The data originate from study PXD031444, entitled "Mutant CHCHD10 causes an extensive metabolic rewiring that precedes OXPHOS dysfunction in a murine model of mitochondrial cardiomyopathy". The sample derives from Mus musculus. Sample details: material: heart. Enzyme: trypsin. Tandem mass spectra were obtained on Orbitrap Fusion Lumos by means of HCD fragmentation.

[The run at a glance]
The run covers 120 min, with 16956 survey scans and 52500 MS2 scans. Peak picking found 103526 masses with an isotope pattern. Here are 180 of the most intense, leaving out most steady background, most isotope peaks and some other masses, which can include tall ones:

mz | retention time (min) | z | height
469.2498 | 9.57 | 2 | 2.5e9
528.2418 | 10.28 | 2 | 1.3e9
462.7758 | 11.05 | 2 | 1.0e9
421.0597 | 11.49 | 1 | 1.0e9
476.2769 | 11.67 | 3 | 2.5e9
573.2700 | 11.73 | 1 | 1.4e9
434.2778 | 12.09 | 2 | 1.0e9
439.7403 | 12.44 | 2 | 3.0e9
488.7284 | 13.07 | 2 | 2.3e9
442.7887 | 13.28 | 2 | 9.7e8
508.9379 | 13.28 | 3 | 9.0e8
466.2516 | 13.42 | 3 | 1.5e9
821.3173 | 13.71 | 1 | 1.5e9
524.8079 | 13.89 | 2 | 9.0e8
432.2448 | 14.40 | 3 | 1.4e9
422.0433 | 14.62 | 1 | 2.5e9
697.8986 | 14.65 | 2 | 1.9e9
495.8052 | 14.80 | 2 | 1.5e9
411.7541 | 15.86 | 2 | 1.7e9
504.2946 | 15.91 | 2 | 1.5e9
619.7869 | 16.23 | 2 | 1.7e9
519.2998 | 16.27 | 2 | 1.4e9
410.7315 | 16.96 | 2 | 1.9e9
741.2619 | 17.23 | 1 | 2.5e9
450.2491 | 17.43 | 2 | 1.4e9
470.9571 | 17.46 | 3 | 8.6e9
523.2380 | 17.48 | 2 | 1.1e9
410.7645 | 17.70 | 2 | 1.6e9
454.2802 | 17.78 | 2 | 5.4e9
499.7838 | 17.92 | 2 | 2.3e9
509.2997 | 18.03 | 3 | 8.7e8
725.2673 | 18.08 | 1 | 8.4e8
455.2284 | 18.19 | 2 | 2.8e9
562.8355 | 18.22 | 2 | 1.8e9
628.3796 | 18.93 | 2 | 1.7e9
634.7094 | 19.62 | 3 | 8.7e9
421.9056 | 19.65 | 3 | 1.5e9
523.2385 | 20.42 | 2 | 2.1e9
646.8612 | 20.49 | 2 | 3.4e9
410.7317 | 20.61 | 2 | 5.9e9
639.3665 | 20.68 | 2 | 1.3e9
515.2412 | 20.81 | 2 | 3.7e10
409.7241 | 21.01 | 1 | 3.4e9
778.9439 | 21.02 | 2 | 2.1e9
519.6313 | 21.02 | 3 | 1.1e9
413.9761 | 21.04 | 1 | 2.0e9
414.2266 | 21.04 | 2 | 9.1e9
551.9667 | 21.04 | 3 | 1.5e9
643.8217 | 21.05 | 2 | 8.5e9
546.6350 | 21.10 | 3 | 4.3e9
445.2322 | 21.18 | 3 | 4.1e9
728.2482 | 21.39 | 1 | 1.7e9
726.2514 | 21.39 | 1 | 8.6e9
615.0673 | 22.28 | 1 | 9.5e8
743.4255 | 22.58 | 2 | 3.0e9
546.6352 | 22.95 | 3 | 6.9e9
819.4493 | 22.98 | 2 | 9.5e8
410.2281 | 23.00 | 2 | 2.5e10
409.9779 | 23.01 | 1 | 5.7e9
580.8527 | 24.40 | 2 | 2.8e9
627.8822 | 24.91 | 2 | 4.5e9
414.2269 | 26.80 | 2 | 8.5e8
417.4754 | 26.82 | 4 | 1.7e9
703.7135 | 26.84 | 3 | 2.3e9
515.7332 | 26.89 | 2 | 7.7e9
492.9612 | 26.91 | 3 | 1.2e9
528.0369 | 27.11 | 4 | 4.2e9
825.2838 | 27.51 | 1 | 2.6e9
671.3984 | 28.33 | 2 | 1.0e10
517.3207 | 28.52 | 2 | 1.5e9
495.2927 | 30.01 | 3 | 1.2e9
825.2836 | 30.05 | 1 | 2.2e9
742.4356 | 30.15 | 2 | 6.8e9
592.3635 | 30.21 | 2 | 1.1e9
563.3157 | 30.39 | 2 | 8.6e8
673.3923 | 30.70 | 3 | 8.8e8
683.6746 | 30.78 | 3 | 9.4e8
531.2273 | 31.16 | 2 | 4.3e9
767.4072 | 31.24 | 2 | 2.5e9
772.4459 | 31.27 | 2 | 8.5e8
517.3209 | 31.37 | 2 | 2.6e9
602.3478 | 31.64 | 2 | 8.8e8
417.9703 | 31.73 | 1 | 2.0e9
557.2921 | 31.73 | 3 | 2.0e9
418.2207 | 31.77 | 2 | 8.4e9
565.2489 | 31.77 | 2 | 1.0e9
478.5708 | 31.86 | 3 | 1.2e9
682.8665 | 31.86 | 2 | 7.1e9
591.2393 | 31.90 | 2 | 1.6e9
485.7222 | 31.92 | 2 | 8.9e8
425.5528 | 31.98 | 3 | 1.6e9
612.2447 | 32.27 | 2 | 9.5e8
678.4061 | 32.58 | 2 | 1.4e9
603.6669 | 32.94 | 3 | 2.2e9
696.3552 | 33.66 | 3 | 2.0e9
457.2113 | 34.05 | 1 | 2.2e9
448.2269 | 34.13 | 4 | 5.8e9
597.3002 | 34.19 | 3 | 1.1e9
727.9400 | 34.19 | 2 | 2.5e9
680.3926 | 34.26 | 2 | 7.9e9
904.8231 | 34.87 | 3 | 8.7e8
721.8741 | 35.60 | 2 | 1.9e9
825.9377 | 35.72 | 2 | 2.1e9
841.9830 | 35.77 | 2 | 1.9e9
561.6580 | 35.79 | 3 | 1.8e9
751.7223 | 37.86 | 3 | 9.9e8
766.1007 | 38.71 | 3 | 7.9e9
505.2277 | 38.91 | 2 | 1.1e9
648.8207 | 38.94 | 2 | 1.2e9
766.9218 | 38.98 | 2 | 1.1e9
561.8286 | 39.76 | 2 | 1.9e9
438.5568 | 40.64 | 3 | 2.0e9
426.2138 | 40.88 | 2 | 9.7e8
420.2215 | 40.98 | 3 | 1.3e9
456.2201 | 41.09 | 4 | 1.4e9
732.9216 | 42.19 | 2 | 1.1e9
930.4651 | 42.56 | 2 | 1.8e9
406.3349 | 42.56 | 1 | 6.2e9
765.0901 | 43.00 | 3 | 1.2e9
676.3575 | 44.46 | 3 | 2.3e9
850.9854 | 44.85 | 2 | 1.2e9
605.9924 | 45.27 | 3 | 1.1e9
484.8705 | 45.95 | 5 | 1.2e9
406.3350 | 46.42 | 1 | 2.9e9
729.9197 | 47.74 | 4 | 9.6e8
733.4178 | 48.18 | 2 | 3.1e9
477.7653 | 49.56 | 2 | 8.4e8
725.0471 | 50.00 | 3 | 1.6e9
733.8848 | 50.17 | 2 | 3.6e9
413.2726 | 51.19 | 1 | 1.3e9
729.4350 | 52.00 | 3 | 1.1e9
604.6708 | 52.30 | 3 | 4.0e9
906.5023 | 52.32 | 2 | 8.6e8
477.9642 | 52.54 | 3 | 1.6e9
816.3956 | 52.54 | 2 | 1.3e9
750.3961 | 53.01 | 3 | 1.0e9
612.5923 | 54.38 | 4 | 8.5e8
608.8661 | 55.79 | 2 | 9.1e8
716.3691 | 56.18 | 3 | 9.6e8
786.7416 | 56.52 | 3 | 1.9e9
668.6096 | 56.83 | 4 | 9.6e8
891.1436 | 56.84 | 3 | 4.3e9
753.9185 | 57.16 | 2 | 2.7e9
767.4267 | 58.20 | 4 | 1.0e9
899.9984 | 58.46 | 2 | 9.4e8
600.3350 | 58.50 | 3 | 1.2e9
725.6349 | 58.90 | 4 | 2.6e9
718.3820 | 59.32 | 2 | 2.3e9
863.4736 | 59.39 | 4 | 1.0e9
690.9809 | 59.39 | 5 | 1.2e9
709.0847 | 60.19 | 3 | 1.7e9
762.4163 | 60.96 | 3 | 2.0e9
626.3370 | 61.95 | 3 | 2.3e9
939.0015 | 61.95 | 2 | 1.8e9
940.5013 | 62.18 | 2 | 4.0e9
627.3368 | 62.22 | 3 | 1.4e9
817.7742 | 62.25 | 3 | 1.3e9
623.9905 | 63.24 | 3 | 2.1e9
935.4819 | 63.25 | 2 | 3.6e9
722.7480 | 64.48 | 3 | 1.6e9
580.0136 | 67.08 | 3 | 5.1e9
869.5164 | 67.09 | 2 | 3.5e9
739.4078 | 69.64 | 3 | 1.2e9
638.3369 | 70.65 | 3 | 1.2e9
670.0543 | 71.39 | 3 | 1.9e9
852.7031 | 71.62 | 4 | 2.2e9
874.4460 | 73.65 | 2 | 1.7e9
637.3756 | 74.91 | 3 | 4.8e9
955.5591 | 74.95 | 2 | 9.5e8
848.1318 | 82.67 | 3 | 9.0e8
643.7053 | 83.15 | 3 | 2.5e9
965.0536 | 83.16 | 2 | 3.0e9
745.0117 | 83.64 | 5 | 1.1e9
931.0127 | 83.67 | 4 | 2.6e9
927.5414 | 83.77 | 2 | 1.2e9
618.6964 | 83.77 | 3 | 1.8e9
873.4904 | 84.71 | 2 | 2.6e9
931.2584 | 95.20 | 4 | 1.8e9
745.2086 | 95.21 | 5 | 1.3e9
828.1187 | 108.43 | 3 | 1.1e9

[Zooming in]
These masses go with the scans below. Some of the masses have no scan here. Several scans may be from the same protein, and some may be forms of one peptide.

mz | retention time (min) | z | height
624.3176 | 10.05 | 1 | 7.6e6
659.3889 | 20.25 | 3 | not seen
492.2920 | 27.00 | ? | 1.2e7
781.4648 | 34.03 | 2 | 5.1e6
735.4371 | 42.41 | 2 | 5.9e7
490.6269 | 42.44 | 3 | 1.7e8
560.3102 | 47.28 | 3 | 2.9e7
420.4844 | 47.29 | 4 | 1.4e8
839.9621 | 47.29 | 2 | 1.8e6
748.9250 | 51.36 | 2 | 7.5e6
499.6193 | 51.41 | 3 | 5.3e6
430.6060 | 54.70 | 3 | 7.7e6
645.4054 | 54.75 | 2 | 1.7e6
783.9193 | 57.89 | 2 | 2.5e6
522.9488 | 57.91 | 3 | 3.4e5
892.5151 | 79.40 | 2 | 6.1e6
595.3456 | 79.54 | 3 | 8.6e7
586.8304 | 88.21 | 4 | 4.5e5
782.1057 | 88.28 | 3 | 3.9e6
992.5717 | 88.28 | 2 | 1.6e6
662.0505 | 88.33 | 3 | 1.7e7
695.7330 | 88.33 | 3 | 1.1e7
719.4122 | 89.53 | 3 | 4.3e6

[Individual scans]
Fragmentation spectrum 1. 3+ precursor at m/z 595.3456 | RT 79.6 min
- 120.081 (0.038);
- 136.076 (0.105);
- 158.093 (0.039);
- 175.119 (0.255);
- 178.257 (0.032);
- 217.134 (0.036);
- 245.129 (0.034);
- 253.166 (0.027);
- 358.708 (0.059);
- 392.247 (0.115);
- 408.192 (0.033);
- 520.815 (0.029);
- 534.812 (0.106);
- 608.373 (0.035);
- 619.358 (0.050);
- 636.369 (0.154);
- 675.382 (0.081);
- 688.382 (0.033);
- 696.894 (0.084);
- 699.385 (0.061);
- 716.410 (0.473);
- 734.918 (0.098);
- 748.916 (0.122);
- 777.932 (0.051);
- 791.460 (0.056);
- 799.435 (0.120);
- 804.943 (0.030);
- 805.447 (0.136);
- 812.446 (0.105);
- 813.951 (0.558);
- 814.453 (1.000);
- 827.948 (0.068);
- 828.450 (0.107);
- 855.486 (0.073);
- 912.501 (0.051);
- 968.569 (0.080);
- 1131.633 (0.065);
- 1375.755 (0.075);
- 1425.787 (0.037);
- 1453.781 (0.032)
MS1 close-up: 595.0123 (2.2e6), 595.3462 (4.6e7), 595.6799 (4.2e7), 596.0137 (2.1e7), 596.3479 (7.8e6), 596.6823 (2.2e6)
Ranking:
- (+304.21)-SPFYLRPPSFLR, probability 0.99
Protein: Alpha-crystallin B chain (Cryab, P23927)
Marked peaks:
m/z 175.119: y1
m/z 619.358: y5
m/z 716.410: y6
m/z 358.708: y6 2+
m/z 696.894: y11 2+
m/z 392.247: b1
m/z 636.369: b3
m/z 799.435: b4
m/z 534.812: b6 2+
m/z 675.382: b9 2+
m/z 748.916: b10 2+
m/z 158.093: y1-NH3
m/z 699.385: y6-NH3
m/z 855.486: y7-NH3
m/z 968.569: y8-NH3
m/z 1131.633: y9-NH3
m/z 1375.755: y11-NH3
m/z 688.382: y11-NH3 2+
m/z 608.373: a3
m/z 217.134: PF-CO internal
m/z 245.129: PF internal
m/z 408.192: PFY internal
m/z 120.081: immonium F
m/z 136.076: immonium Y

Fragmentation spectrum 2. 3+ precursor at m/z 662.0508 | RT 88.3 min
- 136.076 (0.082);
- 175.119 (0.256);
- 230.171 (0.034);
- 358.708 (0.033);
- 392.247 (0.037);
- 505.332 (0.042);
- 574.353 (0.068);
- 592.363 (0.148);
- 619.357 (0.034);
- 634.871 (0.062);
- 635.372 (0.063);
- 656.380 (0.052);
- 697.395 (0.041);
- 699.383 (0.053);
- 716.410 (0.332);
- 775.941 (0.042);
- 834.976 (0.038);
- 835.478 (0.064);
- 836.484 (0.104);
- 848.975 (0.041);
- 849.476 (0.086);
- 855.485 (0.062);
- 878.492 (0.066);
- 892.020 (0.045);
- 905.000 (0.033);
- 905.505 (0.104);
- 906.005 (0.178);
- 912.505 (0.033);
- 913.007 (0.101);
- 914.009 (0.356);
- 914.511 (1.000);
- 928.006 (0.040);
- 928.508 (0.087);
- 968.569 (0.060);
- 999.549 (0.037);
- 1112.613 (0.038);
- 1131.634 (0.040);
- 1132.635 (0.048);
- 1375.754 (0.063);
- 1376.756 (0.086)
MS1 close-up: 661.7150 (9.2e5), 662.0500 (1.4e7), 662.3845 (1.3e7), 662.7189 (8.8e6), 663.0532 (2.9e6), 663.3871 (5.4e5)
Against scan 1, this peptide measures about 200.12 Da heavier. The peaks in common include that scan's b1, y1, y5, y6 and y6 2+. Moved by the same mass, divided by the ion's charge: that scan's b3 to 836.484 (b5 here), b4 to 999.549 (b6 here), b6 2+ to 634.871 (b8 2+ here), b10 2+ to 848.975 (b12 2+ here).
Ranking:
- (+304.21)-SLSPFYLRPPSFLR, probability 0.99
Protein: Alpha-crystallin B chain (Cryab, P23927)
Marked peaks:
m/z 175.119: y1
m/z 619.357: y5
m/z 716.410: y6
m/z 358.708: y6 2+
m/z 392.247: b1
m/z 505.332: b2
m/z 592.363: b3
m/z 836.484: b5
m/z 999.549: b6
m/z 634.871: b8 2+
m/z 848.975: b12 2+
m/z 699.383: y6-NH3
m/z 855.485: y7-NH3
m/z 968.569: y8-NH3
m/z 1131.634: y9-NH3
m/z 1375.754: y11-NH3
m/z 574.353: b3-H2O
m/z 656.380: parent-NH3 3+
m/z 136.076: immonium Y
m/z 635.372: b8 2+ iso1
m/z 1132.635: y9-NH3 iso1
m/z 1376.756: y11-NH3 iso1

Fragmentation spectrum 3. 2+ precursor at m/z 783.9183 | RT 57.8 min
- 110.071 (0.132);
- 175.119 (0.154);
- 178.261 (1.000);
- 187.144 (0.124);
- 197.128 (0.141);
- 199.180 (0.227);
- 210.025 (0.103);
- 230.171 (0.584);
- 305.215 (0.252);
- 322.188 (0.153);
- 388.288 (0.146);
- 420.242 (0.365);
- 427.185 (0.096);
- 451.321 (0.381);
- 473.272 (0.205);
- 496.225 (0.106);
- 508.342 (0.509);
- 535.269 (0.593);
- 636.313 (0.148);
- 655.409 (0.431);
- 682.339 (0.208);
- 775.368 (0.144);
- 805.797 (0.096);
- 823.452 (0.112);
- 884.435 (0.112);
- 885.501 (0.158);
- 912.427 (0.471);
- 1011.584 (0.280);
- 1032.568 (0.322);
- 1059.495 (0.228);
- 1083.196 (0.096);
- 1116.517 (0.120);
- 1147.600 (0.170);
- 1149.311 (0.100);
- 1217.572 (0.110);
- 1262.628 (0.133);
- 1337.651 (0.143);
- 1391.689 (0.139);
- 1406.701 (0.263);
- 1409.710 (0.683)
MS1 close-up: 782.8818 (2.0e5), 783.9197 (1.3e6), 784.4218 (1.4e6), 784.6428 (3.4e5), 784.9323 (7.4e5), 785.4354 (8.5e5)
Ranking:
- (+304.21)-DDFTEFGK(+304.21), probability 0.99
Protein: Eukaryotic translation initiation factor 3 subunit J-A (Eif3j1, Q3UGC7) (or a close relative)
Marked peaks:
m/z 451.321: y1
m/z 508.342: y2
m/z 655.409: y3
m/z 885.501: y5
m/z 1032.568: y6
m/z 1147.600: y7
m/z 420.242: b1
m/z 535.269: b2
m/z 682.339: b3
m/z 912.427: b5
m/z 1059.495: b6
m/z 1116.517: b7
m/z 884.435: a5
m/z 305.215: whole tag

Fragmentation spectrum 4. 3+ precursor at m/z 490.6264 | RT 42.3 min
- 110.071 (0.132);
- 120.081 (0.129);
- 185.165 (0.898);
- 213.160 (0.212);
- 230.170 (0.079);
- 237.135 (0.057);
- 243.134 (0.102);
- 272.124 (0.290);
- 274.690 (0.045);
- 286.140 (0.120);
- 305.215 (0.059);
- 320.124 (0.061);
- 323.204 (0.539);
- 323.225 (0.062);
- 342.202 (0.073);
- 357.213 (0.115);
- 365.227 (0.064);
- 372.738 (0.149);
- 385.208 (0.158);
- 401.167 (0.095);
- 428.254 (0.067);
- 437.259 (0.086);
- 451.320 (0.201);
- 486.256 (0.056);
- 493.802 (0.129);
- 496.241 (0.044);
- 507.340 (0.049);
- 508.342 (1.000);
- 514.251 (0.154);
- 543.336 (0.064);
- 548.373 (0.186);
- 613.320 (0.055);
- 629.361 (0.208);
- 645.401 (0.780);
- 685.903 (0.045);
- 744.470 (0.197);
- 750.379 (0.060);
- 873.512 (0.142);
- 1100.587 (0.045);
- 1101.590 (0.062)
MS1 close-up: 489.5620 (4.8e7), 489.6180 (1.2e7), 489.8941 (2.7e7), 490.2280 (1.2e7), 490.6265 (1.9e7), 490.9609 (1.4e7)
Ranking:
- VLGDVIEVHGK(+304.21), probability 0.99
Protein: Alpha-crystallin B chain (Cryab, P23927)
Marked peaks:
m/z 451.320: y1
m/z 508.342: y2
m/z 645.401: y3
m/z 323.204: y3 2+
m/z 744.470: y4
m/z 372.738: y4 2+
m/z 873.512: y5
m/z 437.259: y5 2+
m/z 493.802: y6 2+
m/z 543.336: y7 2+
m/z 629.361: y9 2+
m/z 685.903: y10 2+
m/z 213.160: b2
m/z 385.208: b4
m/z 428.254: y5-H2O 2+
m/z 185.165: a2
m/z 357.213: a4
m/z 237.135: VH internal
m/z 243.134: IE internal
m/z 272.124: GDV internal
m/z 286.140: LGD internal
m/z 342.202: VIE internal
m/z 110.071: immonium H
m/z 305.215: whole tag

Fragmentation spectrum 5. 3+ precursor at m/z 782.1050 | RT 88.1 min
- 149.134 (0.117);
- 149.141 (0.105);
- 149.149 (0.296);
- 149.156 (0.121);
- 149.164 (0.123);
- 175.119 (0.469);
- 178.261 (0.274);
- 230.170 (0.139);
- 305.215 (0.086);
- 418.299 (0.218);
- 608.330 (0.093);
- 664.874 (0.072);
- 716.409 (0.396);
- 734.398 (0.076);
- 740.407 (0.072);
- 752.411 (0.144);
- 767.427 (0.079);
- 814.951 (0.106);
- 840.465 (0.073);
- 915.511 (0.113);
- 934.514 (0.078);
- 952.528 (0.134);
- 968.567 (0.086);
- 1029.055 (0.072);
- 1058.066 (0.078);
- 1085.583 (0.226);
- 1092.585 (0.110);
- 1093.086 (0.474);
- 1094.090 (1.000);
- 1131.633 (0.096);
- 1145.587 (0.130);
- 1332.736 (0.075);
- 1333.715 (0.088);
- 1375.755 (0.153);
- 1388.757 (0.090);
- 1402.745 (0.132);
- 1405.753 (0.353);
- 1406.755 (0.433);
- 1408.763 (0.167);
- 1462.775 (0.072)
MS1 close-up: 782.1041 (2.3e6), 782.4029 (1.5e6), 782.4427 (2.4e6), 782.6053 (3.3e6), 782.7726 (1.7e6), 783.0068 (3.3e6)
Against scan 2, the neutral mass is about 360.16 Da heavier. Recurring here: scan 2's y1 and y6. Shifted by that mass, divided by the ion's charge: scan 2's b1 to 752.411 (b5 here), b3 to 952.528 (b7 here), b8 2+ to 814.951 (b12 2+ here), b12 2+ to 1029.055 (b16 2+ here).
Ranking:
- (+304.21)-STATSLSPFYLRPPSFLR, probability 0.90
Protein: Alpha-crystallin B chain (Cryab, P23927)
Marked peaks:
m/z 175.119: y1
m/z 716.409: y6
m/z 740.407: y12 2+
m/z 840.465: y14 2+
m/z 752.411: b5
m/z 952.528: b7
m/z 814.951: b12 2+
m/z 1029.055: b16 2+
m/z 968.567: y8-NH3
m/z 1131.633: y9-NH3
m/z 1375.755: y11-NH3
m/z 1462.775: y12-NH3
m/z 734.398: b5-H2O
m/z 934.514: b7-H2O
m/z 305.215: whole tag

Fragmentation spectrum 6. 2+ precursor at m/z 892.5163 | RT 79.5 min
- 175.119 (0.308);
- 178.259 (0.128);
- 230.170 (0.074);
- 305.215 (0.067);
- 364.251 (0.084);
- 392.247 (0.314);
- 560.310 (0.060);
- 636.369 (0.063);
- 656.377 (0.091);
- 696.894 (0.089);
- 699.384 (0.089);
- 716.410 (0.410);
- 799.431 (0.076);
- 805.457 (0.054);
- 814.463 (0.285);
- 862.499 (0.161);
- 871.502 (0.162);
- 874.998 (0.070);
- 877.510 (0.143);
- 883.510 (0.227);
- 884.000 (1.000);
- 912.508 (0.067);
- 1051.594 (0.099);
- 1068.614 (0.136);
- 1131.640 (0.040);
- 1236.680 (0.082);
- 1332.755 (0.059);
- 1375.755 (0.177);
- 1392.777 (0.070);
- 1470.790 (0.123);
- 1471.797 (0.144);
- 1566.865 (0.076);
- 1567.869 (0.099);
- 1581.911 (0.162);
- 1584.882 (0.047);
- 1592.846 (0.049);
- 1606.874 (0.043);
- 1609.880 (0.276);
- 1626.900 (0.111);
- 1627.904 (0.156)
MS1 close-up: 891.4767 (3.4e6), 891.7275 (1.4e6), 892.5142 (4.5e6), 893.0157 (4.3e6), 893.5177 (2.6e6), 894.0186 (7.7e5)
Same neutral mass as scan 1, at another charge and at about the same time. Recurring here: that scan's b1, b3, b4, y1, y6 and y11 2+.
Ranking:
- (+304.21)-SPFYLRPPSFLR, probability 0.99
Protein: Alpha-crystallin B chain (Cryab, P23927)
Marked peaks:
m/z 175.119: y1
m/z 716.410: y6
m/z 1392.777: y11
m/z 696.894: y11 2+
m/z 392.247: b1
m/z 636.369: b3
m/z 799.431: b4
m/z 912.508: b5
m/z 1068.614: b6
m/z 805.457: b11 2+
m/z 699.384: y6-NH3
m/z 1131.640: y9-NH3
m/z 1375.755: y11-NH3
m/z 1051.594: b6-NH3
m/z 364.251: a1
m/z 883.510: parent-H2O 2+
m/z 884.000: parent-NH3 2+
m/z 305.215: whole tag

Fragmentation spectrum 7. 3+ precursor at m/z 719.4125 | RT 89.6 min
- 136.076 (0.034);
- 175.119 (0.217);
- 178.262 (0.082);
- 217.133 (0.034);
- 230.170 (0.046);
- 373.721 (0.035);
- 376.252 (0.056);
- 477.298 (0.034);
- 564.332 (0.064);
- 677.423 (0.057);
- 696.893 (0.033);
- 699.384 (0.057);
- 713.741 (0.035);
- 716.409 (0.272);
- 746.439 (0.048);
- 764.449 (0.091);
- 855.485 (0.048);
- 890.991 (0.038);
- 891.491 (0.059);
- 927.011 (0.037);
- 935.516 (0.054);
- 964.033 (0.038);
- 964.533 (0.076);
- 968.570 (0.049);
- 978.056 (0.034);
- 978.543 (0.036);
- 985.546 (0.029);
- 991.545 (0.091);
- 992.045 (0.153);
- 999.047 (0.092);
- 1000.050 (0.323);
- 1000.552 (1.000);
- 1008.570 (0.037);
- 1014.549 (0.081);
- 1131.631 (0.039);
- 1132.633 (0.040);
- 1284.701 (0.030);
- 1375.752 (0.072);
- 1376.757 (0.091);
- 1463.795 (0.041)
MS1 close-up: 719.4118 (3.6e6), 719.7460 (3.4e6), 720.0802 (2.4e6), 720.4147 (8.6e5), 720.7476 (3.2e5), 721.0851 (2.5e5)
Relative to scan 2, this peptide measures about 172.09 Da heavier. Shared peaks include scan 2's y1 and y6. Moved by the same mass: scan 2's b1 to 564.332 (b3 here), b3 to 764.449 (b5 here), b5 to 1008.570 (b7 here).
Ranking:
- (+304.21)-ATSLSPFYLRPPSFLR, probability 0.99
Protein: Alpha-crystallin B chain (Cryab, P23927)
Marked peaks:
m/z 175.119: y1
m/z 716.409: y6
m/z 696.893: y11 2+
m/z 890.991: y15 2+
m/z 376.252: b1
m/z 477.298: b2
m/z 564.332: b3
m/z 764.449: b5
m/z 1008.570: b7
m/z 699.384: y6-NH3
m/z 855.485: y7-NH3
m/z 968.570: y8-NH3
m/z 1131.631: y9-NH3
m/z 1375.752: y11-NH3
m/z 746.439: b5-H2O
m/z 713.741: parent-NH3 3+
m/z 136.076: immonium Y
m/z 891.491: y15 2+ iso1
m/z 1132.633: y9-NH3 iso1
m/z 1376.757: y11-NH3 iso1

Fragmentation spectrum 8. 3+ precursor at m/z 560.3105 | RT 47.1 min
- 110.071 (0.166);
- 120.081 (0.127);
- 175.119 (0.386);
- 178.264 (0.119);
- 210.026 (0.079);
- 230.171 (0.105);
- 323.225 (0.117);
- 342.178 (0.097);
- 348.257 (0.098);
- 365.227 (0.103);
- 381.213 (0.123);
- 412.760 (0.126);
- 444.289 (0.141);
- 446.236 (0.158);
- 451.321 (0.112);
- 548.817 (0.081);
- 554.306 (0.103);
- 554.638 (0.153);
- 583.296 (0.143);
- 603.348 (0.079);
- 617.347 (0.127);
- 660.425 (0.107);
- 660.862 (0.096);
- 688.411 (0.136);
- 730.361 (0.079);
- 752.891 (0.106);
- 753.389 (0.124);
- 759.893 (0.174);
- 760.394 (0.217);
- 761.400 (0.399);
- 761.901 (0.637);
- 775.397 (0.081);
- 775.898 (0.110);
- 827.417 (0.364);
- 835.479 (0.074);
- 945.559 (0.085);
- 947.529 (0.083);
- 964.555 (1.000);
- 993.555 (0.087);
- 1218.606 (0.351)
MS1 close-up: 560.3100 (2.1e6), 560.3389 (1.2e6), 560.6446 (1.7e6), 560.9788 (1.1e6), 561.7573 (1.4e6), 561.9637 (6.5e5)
Ranking:
- (+304.21)-RPFFPFHSPSR, probability 0.99
Protein: Alpha-crystallin B chain (Cryab, P23927)
Marked peaks:
m/z 175.119: y1
m/z 446.236: y4
m/z 583.296: y5
m/z 730.361: y6
m/z 827.417: y7
m/z 1218.606: y10
m/z 548.817: b6 2+
m/z 617.347: b7 2+
m/z 660.862: b8 2+
m/z 342.178: y3-NH3
m/z 688.411: b3-NH3
m/z 835.479: b4-NH3
m/z 554.306: parent-H2O 3+
m/z 554.638: parent-NH3 3+
m/z 110.071: immonium H
m/z 120.081: immonium F

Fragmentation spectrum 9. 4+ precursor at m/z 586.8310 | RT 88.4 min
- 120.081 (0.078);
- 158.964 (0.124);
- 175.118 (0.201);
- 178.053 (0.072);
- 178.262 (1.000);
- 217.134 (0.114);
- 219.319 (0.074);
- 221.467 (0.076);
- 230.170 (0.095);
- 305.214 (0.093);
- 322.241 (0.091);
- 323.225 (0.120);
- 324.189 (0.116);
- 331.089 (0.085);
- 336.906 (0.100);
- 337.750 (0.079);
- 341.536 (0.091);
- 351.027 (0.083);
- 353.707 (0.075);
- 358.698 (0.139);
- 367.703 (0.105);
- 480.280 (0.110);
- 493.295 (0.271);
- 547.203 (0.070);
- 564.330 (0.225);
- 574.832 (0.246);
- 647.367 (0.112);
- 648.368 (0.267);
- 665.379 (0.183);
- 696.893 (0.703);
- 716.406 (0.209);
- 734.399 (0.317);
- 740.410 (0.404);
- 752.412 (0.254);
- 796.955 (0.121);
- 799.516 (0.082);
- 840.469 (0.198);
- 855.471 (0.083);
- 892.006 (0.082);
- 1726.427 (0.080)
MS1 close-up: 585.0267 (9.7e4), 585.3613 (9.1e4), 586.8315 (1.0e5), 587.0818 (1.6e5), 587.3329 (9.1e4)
The same neutral mass as scan 5, at another charge and at about the same time. Recurring here: that scan's b5, y1, y6, y12 2+ and y14 2+.
Ranking:
- (+304.21)-STATSLSPFYLRPPSFLR, probability 0.99
Protein: Alpha-crystallin B chain (Cryab, P23927)
Marked peaks:
m/z 175.118: y1
m/z 716.406: y6
m/z 574.832: y9 2+
m/z 648.368: y10 2+
m/z 696.893: y11 2+
m/z 740.410: y12 2+
m/z 796.955: y13 2+
m/z 840.469: y14 2+
m/z 493.295: b2
m/z 564.330: b3
m/z 665.379: b4
m/z 752.412: b5
m/z 647.367: b4-H2O
m/z 734.399: b5-H2O
m/z 120.081: immonium F
m/z 305.214: whole tag

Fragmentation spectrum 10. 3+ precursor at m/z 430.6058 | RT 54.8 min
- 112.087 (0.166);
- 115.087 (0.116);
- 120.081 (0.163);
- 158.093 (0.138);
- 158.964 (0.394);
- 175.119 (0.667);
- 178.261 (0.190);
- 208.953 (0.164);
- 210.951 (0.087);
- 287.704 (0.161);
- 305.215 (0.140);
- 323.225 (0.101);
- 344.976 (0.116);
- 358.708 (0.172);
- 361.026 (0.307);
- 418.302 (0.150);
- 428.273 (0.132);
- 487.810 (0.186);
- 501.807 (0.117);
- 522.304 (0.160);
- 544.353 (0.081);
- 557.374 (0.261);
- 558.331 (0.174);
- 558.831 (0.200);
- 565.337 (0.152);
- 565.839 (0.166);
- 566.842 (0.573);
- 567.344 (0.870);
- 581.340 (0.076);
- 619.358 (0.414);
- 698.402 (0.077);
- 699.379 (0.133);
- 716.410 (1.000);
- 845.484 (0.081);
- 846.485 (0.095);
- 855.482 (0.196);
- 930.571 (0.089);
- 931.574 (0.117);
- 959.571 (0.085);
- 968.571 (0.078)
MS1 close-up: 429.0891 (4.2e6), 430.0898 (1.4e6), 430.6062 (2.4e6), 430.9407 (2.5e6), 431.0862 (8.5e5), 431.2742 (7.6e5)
Compared with scan 1, the neutral mass is about 494.22 Da lighter. The peaks in common include scan 1's y1, y5, y6 and y6 2+. Moved by the same mass, divided by the ion's charge: that scan's b6 2+ to 287.704 (b2 2+ here), b9 2+ to 428.273 (b5 2+ here), b10 2+ to 501.807 (b6 2+ here).
Ranking:
- (+304.21)-LRPPSFLR, probability 0.99
Protein: Alpha-crystallin B chain (Cryab, P23927)
Marked peaks:
m/z 175.119: y1
m/z 522.304: y4
m/z 619.358: y5
m/z 716.410: y6
m/z 358.708: y6 2+
m/z 418.302: b1
m/z 287.704: b2 2+
m/z 428.273: b5 2+
m/z 501.807: b6 2+
m/z 158.093: y1-NH3
m/z 698.402: y6-H2O
m/z 699.379: y6-NH3
m/z 855.482: y7-NH3
m/z 557.374: b2-NH3
m/z 112.087: immonium R-NH3
m/z 120.081: immonium F
m/z 305.215: whole tag

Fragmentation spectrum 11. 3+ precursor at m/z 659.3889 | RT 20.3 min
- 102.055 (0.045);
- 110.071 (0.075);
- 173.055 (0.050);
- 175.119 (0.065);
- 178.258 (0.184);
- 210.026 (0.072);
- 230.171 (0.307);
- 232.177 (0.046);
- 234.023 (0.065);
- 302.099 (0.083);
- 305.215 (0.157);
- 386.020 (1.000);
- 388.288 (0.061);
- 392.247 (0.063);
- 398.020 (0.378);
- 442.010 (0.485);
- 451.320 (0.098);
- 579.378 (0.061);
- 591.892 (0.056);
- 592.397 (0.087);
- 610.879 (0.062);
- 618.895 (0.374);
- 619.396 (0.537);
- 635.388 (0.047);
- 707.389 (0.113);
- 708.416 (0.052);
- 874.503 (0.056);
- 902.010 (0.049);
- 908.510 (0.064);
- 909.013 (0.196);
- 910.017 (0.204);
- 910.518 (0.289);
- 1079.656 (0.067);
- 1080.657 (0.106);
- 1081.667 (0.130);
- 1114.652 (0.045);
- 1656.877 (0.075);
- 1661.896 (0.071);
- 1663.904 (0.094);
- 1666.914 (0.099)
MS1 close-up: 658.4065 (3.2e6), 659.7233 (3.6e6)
Ranking:
- (+304.21)-STVDEK(+304.21)EQK(+304.21), probability 0.90
Protein: Dual specificity mitogen-activated protein kinase kinase 4 (Map2k4, P47809)
Marked peaks:
m/z 451.320: y1
m/z 579.378: y2
m/z 708.416: y3
m/z 635.388: y5 2+
m/z 392.247: b1
m/z 707.389: b4
m/z 102.055: immonium E
m/z 305.215: whole tag

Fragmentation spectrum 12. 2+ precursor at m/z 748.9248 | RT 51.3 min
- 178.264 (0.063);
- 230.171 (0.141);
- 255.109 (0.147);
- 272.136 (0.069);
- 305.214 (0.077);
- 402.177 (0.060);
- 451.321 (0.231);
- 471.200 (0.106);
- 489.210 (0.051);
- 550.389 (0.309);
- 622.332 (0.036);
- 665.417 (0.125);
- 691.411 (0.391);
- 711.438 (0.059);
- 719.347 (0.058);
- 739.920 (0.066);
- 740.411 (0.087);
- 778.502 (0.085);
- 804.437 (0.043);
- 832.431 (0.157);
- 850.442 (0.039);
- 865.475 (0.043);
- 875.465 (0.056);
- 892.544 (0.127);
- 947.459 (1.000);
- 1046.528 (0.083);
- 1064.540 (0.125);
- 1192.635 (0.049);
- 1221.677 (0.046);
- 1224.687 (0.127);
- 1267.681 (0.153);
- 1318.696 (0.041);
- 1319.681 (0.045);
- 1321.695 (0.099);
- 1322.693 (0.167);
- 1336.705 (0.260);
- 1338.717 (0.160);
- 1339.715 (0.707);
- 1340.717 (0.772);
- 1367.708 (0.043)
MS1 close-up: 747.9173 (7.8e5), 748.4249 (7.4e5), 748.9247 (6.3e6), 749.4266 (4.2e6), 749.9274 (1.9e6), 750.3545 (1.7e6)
Ranking:
- DRFSVNLDVK(+304.21), probability 0.99
Protein: Alpha-crystallin B chain (Cryab, P23927)
Marked peaks:
m/z 451.321: y1
m/z 550.389: y2
m/z 665.417: y3
m/z 778.502: y4
m/z 892.544: y5
m/z 691.411: y9 2+
m/z 272.136: b2
m/z 719.347: b6
m/z 832.431: b7
m/z 947.459: b8
m/z 1046.528: b9
m/z 255.109: b2-NH3
m/z 402.177: b3-NH3
m/z 489.210: b4-NH3
m/z 804.437: a7
m/z 739.920: parent-H2O 2+
m/z 740.411: parent-NH3 2+
m/z 305.214: whole tag

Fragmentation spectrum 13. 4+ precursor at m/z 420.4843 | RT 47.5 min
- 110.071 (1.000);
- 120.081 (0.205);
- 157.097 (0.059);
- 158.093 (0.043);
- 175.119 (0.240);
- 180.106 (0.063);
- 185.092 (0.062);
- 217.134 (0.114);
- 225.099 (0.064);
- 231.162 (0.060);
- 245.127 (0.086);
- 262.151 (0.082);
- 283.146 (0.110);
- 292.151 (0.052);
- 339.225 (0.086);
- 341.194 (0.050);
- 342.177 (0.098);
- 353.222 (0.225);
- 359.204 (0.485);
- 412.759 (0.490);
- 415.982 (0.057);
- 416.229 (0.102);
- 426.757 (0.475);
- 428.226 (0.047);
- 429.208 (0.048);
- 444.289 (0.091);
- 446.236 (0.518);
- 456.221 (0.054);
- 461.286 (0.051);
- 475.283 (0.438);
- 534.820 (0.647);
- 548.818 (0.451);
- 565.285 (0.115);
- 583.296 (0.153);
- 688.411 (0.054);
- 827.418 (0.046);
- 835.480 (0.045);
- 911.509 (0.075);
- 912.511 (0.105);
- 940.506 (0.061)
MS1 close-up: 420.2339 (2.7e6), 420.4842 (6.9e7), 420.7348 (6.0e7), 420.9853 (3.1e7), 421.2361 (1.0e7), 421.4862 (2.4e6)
The same neutral mass as scan 8, at another charge and at about the same time. The peaks in common include that scan's b6 2+, y1, y4, y5 and y7.
Ranking:
- (+304.21)-RPFFPFHSPSR, probability 0.99
Protein: Alpha-crystallin B chain (Cryab, P23927)
Marked peaks:
m/z 175.119: y1
m/z 262.151: y2
m/z 359.204: y3
m/z 180.106: y3 2+
m/z 446.236: y4
m/z 583.296: y5
m/z 292.151: y5 2+
m/z 827.418: y7
m/z 231.162: b1 2+
m/z 353.222: b3 2+
m/z 426.757: b4 2+
m/z 475.283: b5 2+
m/z 548.818: b6 2+
m/z 158.093: y1-NH3
m/z 245.127: y2-NH3
m/z 341.194: y3-H2O
m/z 342.177: y3-NH3
m/z 428.226: y4-H2O
m/z 429.208: y4-NH3
m/z 565.285: y5-H2O
m/z 283.146: y5-H2O 2+
m/z 688.411: b3-NH3
m/z 835.480: b4-NH3
m/z 415.982: parent-H2O 4+
m/z 416.229: parent-NH3 4+
m/z 157.097: SP-CO internal
m/z 185.092: SP internal
m/z 225.099: HS internal
m/z 110.071: immonium H
m/z 120.081: immonium F

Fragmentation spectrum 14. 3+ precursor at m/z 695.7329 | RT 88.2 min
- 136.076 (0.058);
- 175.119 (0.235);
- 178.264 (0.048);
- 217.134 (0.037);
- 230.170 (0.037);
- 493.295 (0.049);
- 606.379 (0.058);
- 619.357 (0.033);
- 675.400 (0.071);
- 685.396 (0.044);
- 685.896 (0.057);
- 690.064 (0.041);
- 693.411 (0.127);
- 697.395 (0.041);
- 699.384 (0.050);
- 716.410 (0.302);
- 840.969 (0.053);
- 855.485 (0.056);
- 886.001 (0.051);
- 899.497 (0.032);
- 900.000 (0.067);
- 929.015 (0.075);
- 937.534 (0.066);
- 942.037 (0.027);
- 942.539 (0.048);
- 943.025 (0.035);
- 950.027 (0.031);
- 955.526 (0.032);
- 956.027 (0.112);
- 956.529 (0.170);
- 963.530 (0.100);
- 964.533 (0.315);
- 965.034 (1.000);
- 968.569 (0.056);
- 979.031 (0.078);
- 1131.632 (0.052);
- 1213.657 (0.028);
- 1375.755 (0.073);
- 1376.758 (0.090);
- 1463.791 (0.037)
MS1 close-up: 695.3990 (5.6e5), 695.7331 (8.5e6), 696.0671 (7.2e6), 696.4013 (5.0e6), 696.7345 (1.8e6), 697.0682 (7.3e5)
Compared with scan 7, this peptide measures about 71.04 Da lighter. Shared peaks include that scan's y1 and y6. Shifted by that mass: scan 7's b3 to 493.295 (b2 here), b5 to 693.411 (b4 here), b7 to 937.534 (b6 here).
Ranking:
- (+304.21)-TSLSPFYLRPPSFLR, probability 0.99
Protein: Alpha-crystallin B chain (Cryab, P23927)
Marked peaks:
m/z 175.119: y1
m/z 619.357: y5
m/z 716.410: y6
m/z 493.295: b2
m/z 606.379: b3
m/z 693.411: b4
m/z 937.534: b6
m/z 685.396: b9 2+
m/z 899.497: b13 2+
m/z 699.384: y6-NH3
m/z 855.485: y7-NH3
m/z 968.569: y8-NH3
m/z 1131.632: y9-NH3
m/z 1375.755: y11-NH3
m/z 675.400: b4-H2O
m/z 690.064: parent-NH3 3+
m/z 136.076: immonium Y
m/z 685.896: b9 2+ iso1
m/z 900.000: b13 2+ iso1
m/z 1376.758: y11-NH3 iso1

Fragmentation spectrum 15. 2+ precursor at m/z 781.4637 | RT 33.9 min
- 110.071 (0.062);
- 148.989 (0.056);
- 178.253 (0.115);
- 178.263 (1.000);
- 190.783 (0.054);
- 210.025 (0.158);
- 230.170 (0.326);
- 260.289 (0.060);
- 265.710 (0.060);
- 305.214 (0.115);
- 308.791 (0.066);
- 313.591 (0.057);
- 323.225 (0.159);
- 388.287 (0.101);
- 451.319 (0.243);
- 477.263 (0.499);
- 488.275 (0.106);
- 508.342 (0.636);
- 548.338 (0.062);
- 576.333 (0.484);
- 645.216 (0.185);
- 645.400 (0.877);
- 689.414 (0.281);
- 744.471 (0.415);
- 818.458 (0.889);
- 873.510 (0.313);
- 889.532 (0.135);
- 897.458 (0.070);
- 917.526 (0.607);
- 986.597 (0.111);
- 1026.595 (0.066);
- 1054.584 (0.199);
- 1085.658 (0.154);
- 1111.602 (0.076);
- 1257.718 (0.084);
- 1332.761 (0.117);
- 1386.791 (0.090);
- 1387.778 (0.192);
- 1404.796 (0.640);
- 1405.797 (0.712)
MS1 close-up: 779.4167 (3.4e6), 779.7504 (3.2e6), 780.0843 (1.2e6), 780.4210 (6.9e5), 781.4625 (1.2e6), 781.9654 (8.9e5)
Against scan 4, this peptide measures about 92.06 Da heavier. Shared peaks include that scan's y1, y2, y3, y4 and y5. Moved by the same mass: that scan's b4 to 477.263 (b2 here).
Ranking:
- (+304.21)-GDVIEVHGK(+304.21), probability 0.99
Protein: Alpha-crystallin B chain (Cryab, P23927)
Marked peaks:
m/z 451.319: y1
m/z 508.342: y2
m/z 645.400: y3
m/z 744.471: y4
m/z 873.510: y5
m/z 986.597: y6
m/z 1085.658: y7
m/z 477.263: b2
m/z 576.333: b3
m/z 689.414: b4
m/z 818.458: b5
m/z 917.526: b6
m/z 1054.584: b7
m/z 1111.602: b8
m/z 548.338: a3
m/z 889.532: a6
m/z 1026.595: a7
m/z 110.071: immonium H
m/z 305.214: whole tag

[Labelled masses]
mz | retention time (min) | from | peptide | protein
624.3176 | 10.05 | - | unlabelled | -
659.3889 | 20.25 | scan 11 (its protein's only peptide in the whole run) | (+304.21)-STVDEK(+304.21)EQK(+304.21) | Map2k4 (rests on one peptide)
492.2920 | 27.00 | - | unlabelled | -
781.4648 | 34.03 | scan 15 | (+304.21)-GDVIEVHGK(+304.21) | Cryab
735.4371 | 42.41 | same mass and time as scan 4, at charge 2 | VLGDVIEVHGK(+304.21) | Cryab
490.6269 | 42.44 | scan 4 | VLGDVIEVHGK(+304.21) | Cryab
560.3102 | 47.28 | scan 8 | (+304.21)-RPFFPFHSPSR | Cryab
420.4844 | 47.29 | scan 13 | (+304.21)-RPFFPFHSPSR | Cryab
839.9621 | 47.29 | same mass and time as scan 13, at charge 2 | (+304.21)-RPFFPFHSPSR | Cryab
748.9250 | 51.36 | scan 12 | DRFSVNLDVK(+304.21) | Cryab
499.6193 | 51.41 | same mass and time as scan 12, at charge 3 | DRFSVNLDVK(+304.21) | Cryab
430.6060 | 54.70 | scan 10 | (+304.21)-LRPPSFLR | Cryab
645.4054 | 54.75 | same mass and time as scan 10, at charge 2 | (+304.21)-LRPPSFLR | Cryab
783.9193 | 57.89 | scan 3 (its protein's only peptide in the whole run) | (+304.21)-DDFTEFGK(+304.21) | Eif3j1 (or a close relative) (rests on one peptide)
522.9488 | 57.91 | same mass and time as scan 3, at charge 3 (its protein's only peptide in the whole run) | (+304.21)-DDFTEFGK(+304.21) | Eif3j1 (or a close relative) (rests on one peptide)
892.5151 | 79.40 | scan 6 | (+304.21)-SPFYLRPPSFLR | Cryab
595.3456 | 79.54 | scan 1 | (+304.21)-SPFYLRPPSFLR | Cryab
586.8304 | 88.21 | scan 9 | (+304.21)-STATSLSPFYLRPPSFLR | Cryab
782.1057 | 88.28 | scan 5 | (+304.21)-STATSLSPFYLRPPSFLR | Cryab
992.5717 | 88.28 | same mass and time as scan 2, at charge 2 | (+304.21)-SLSPFYLRPPSFLR | Cryab
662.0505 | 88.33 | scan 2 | (+304.21)-SLSPFYLRPPSFLR | Cryab
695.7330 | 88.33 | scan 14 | (+304.21)-TSLSPFYLRPPSFLR | Cryab
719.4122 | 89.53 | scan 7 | (+304.21)-ATSLSPFYLRPPSFLR | Cryab

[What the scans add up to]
- Scans 1, 2, 4, 5, 6, 7, 8, 9, 10, 12, 13, 14 and 15: 10 peptides of Alpha-crystallin B chain (Cryab, P23927). These scans cover residues 12-22, 39-56, 73-82 and 93-103 of its 175 residues.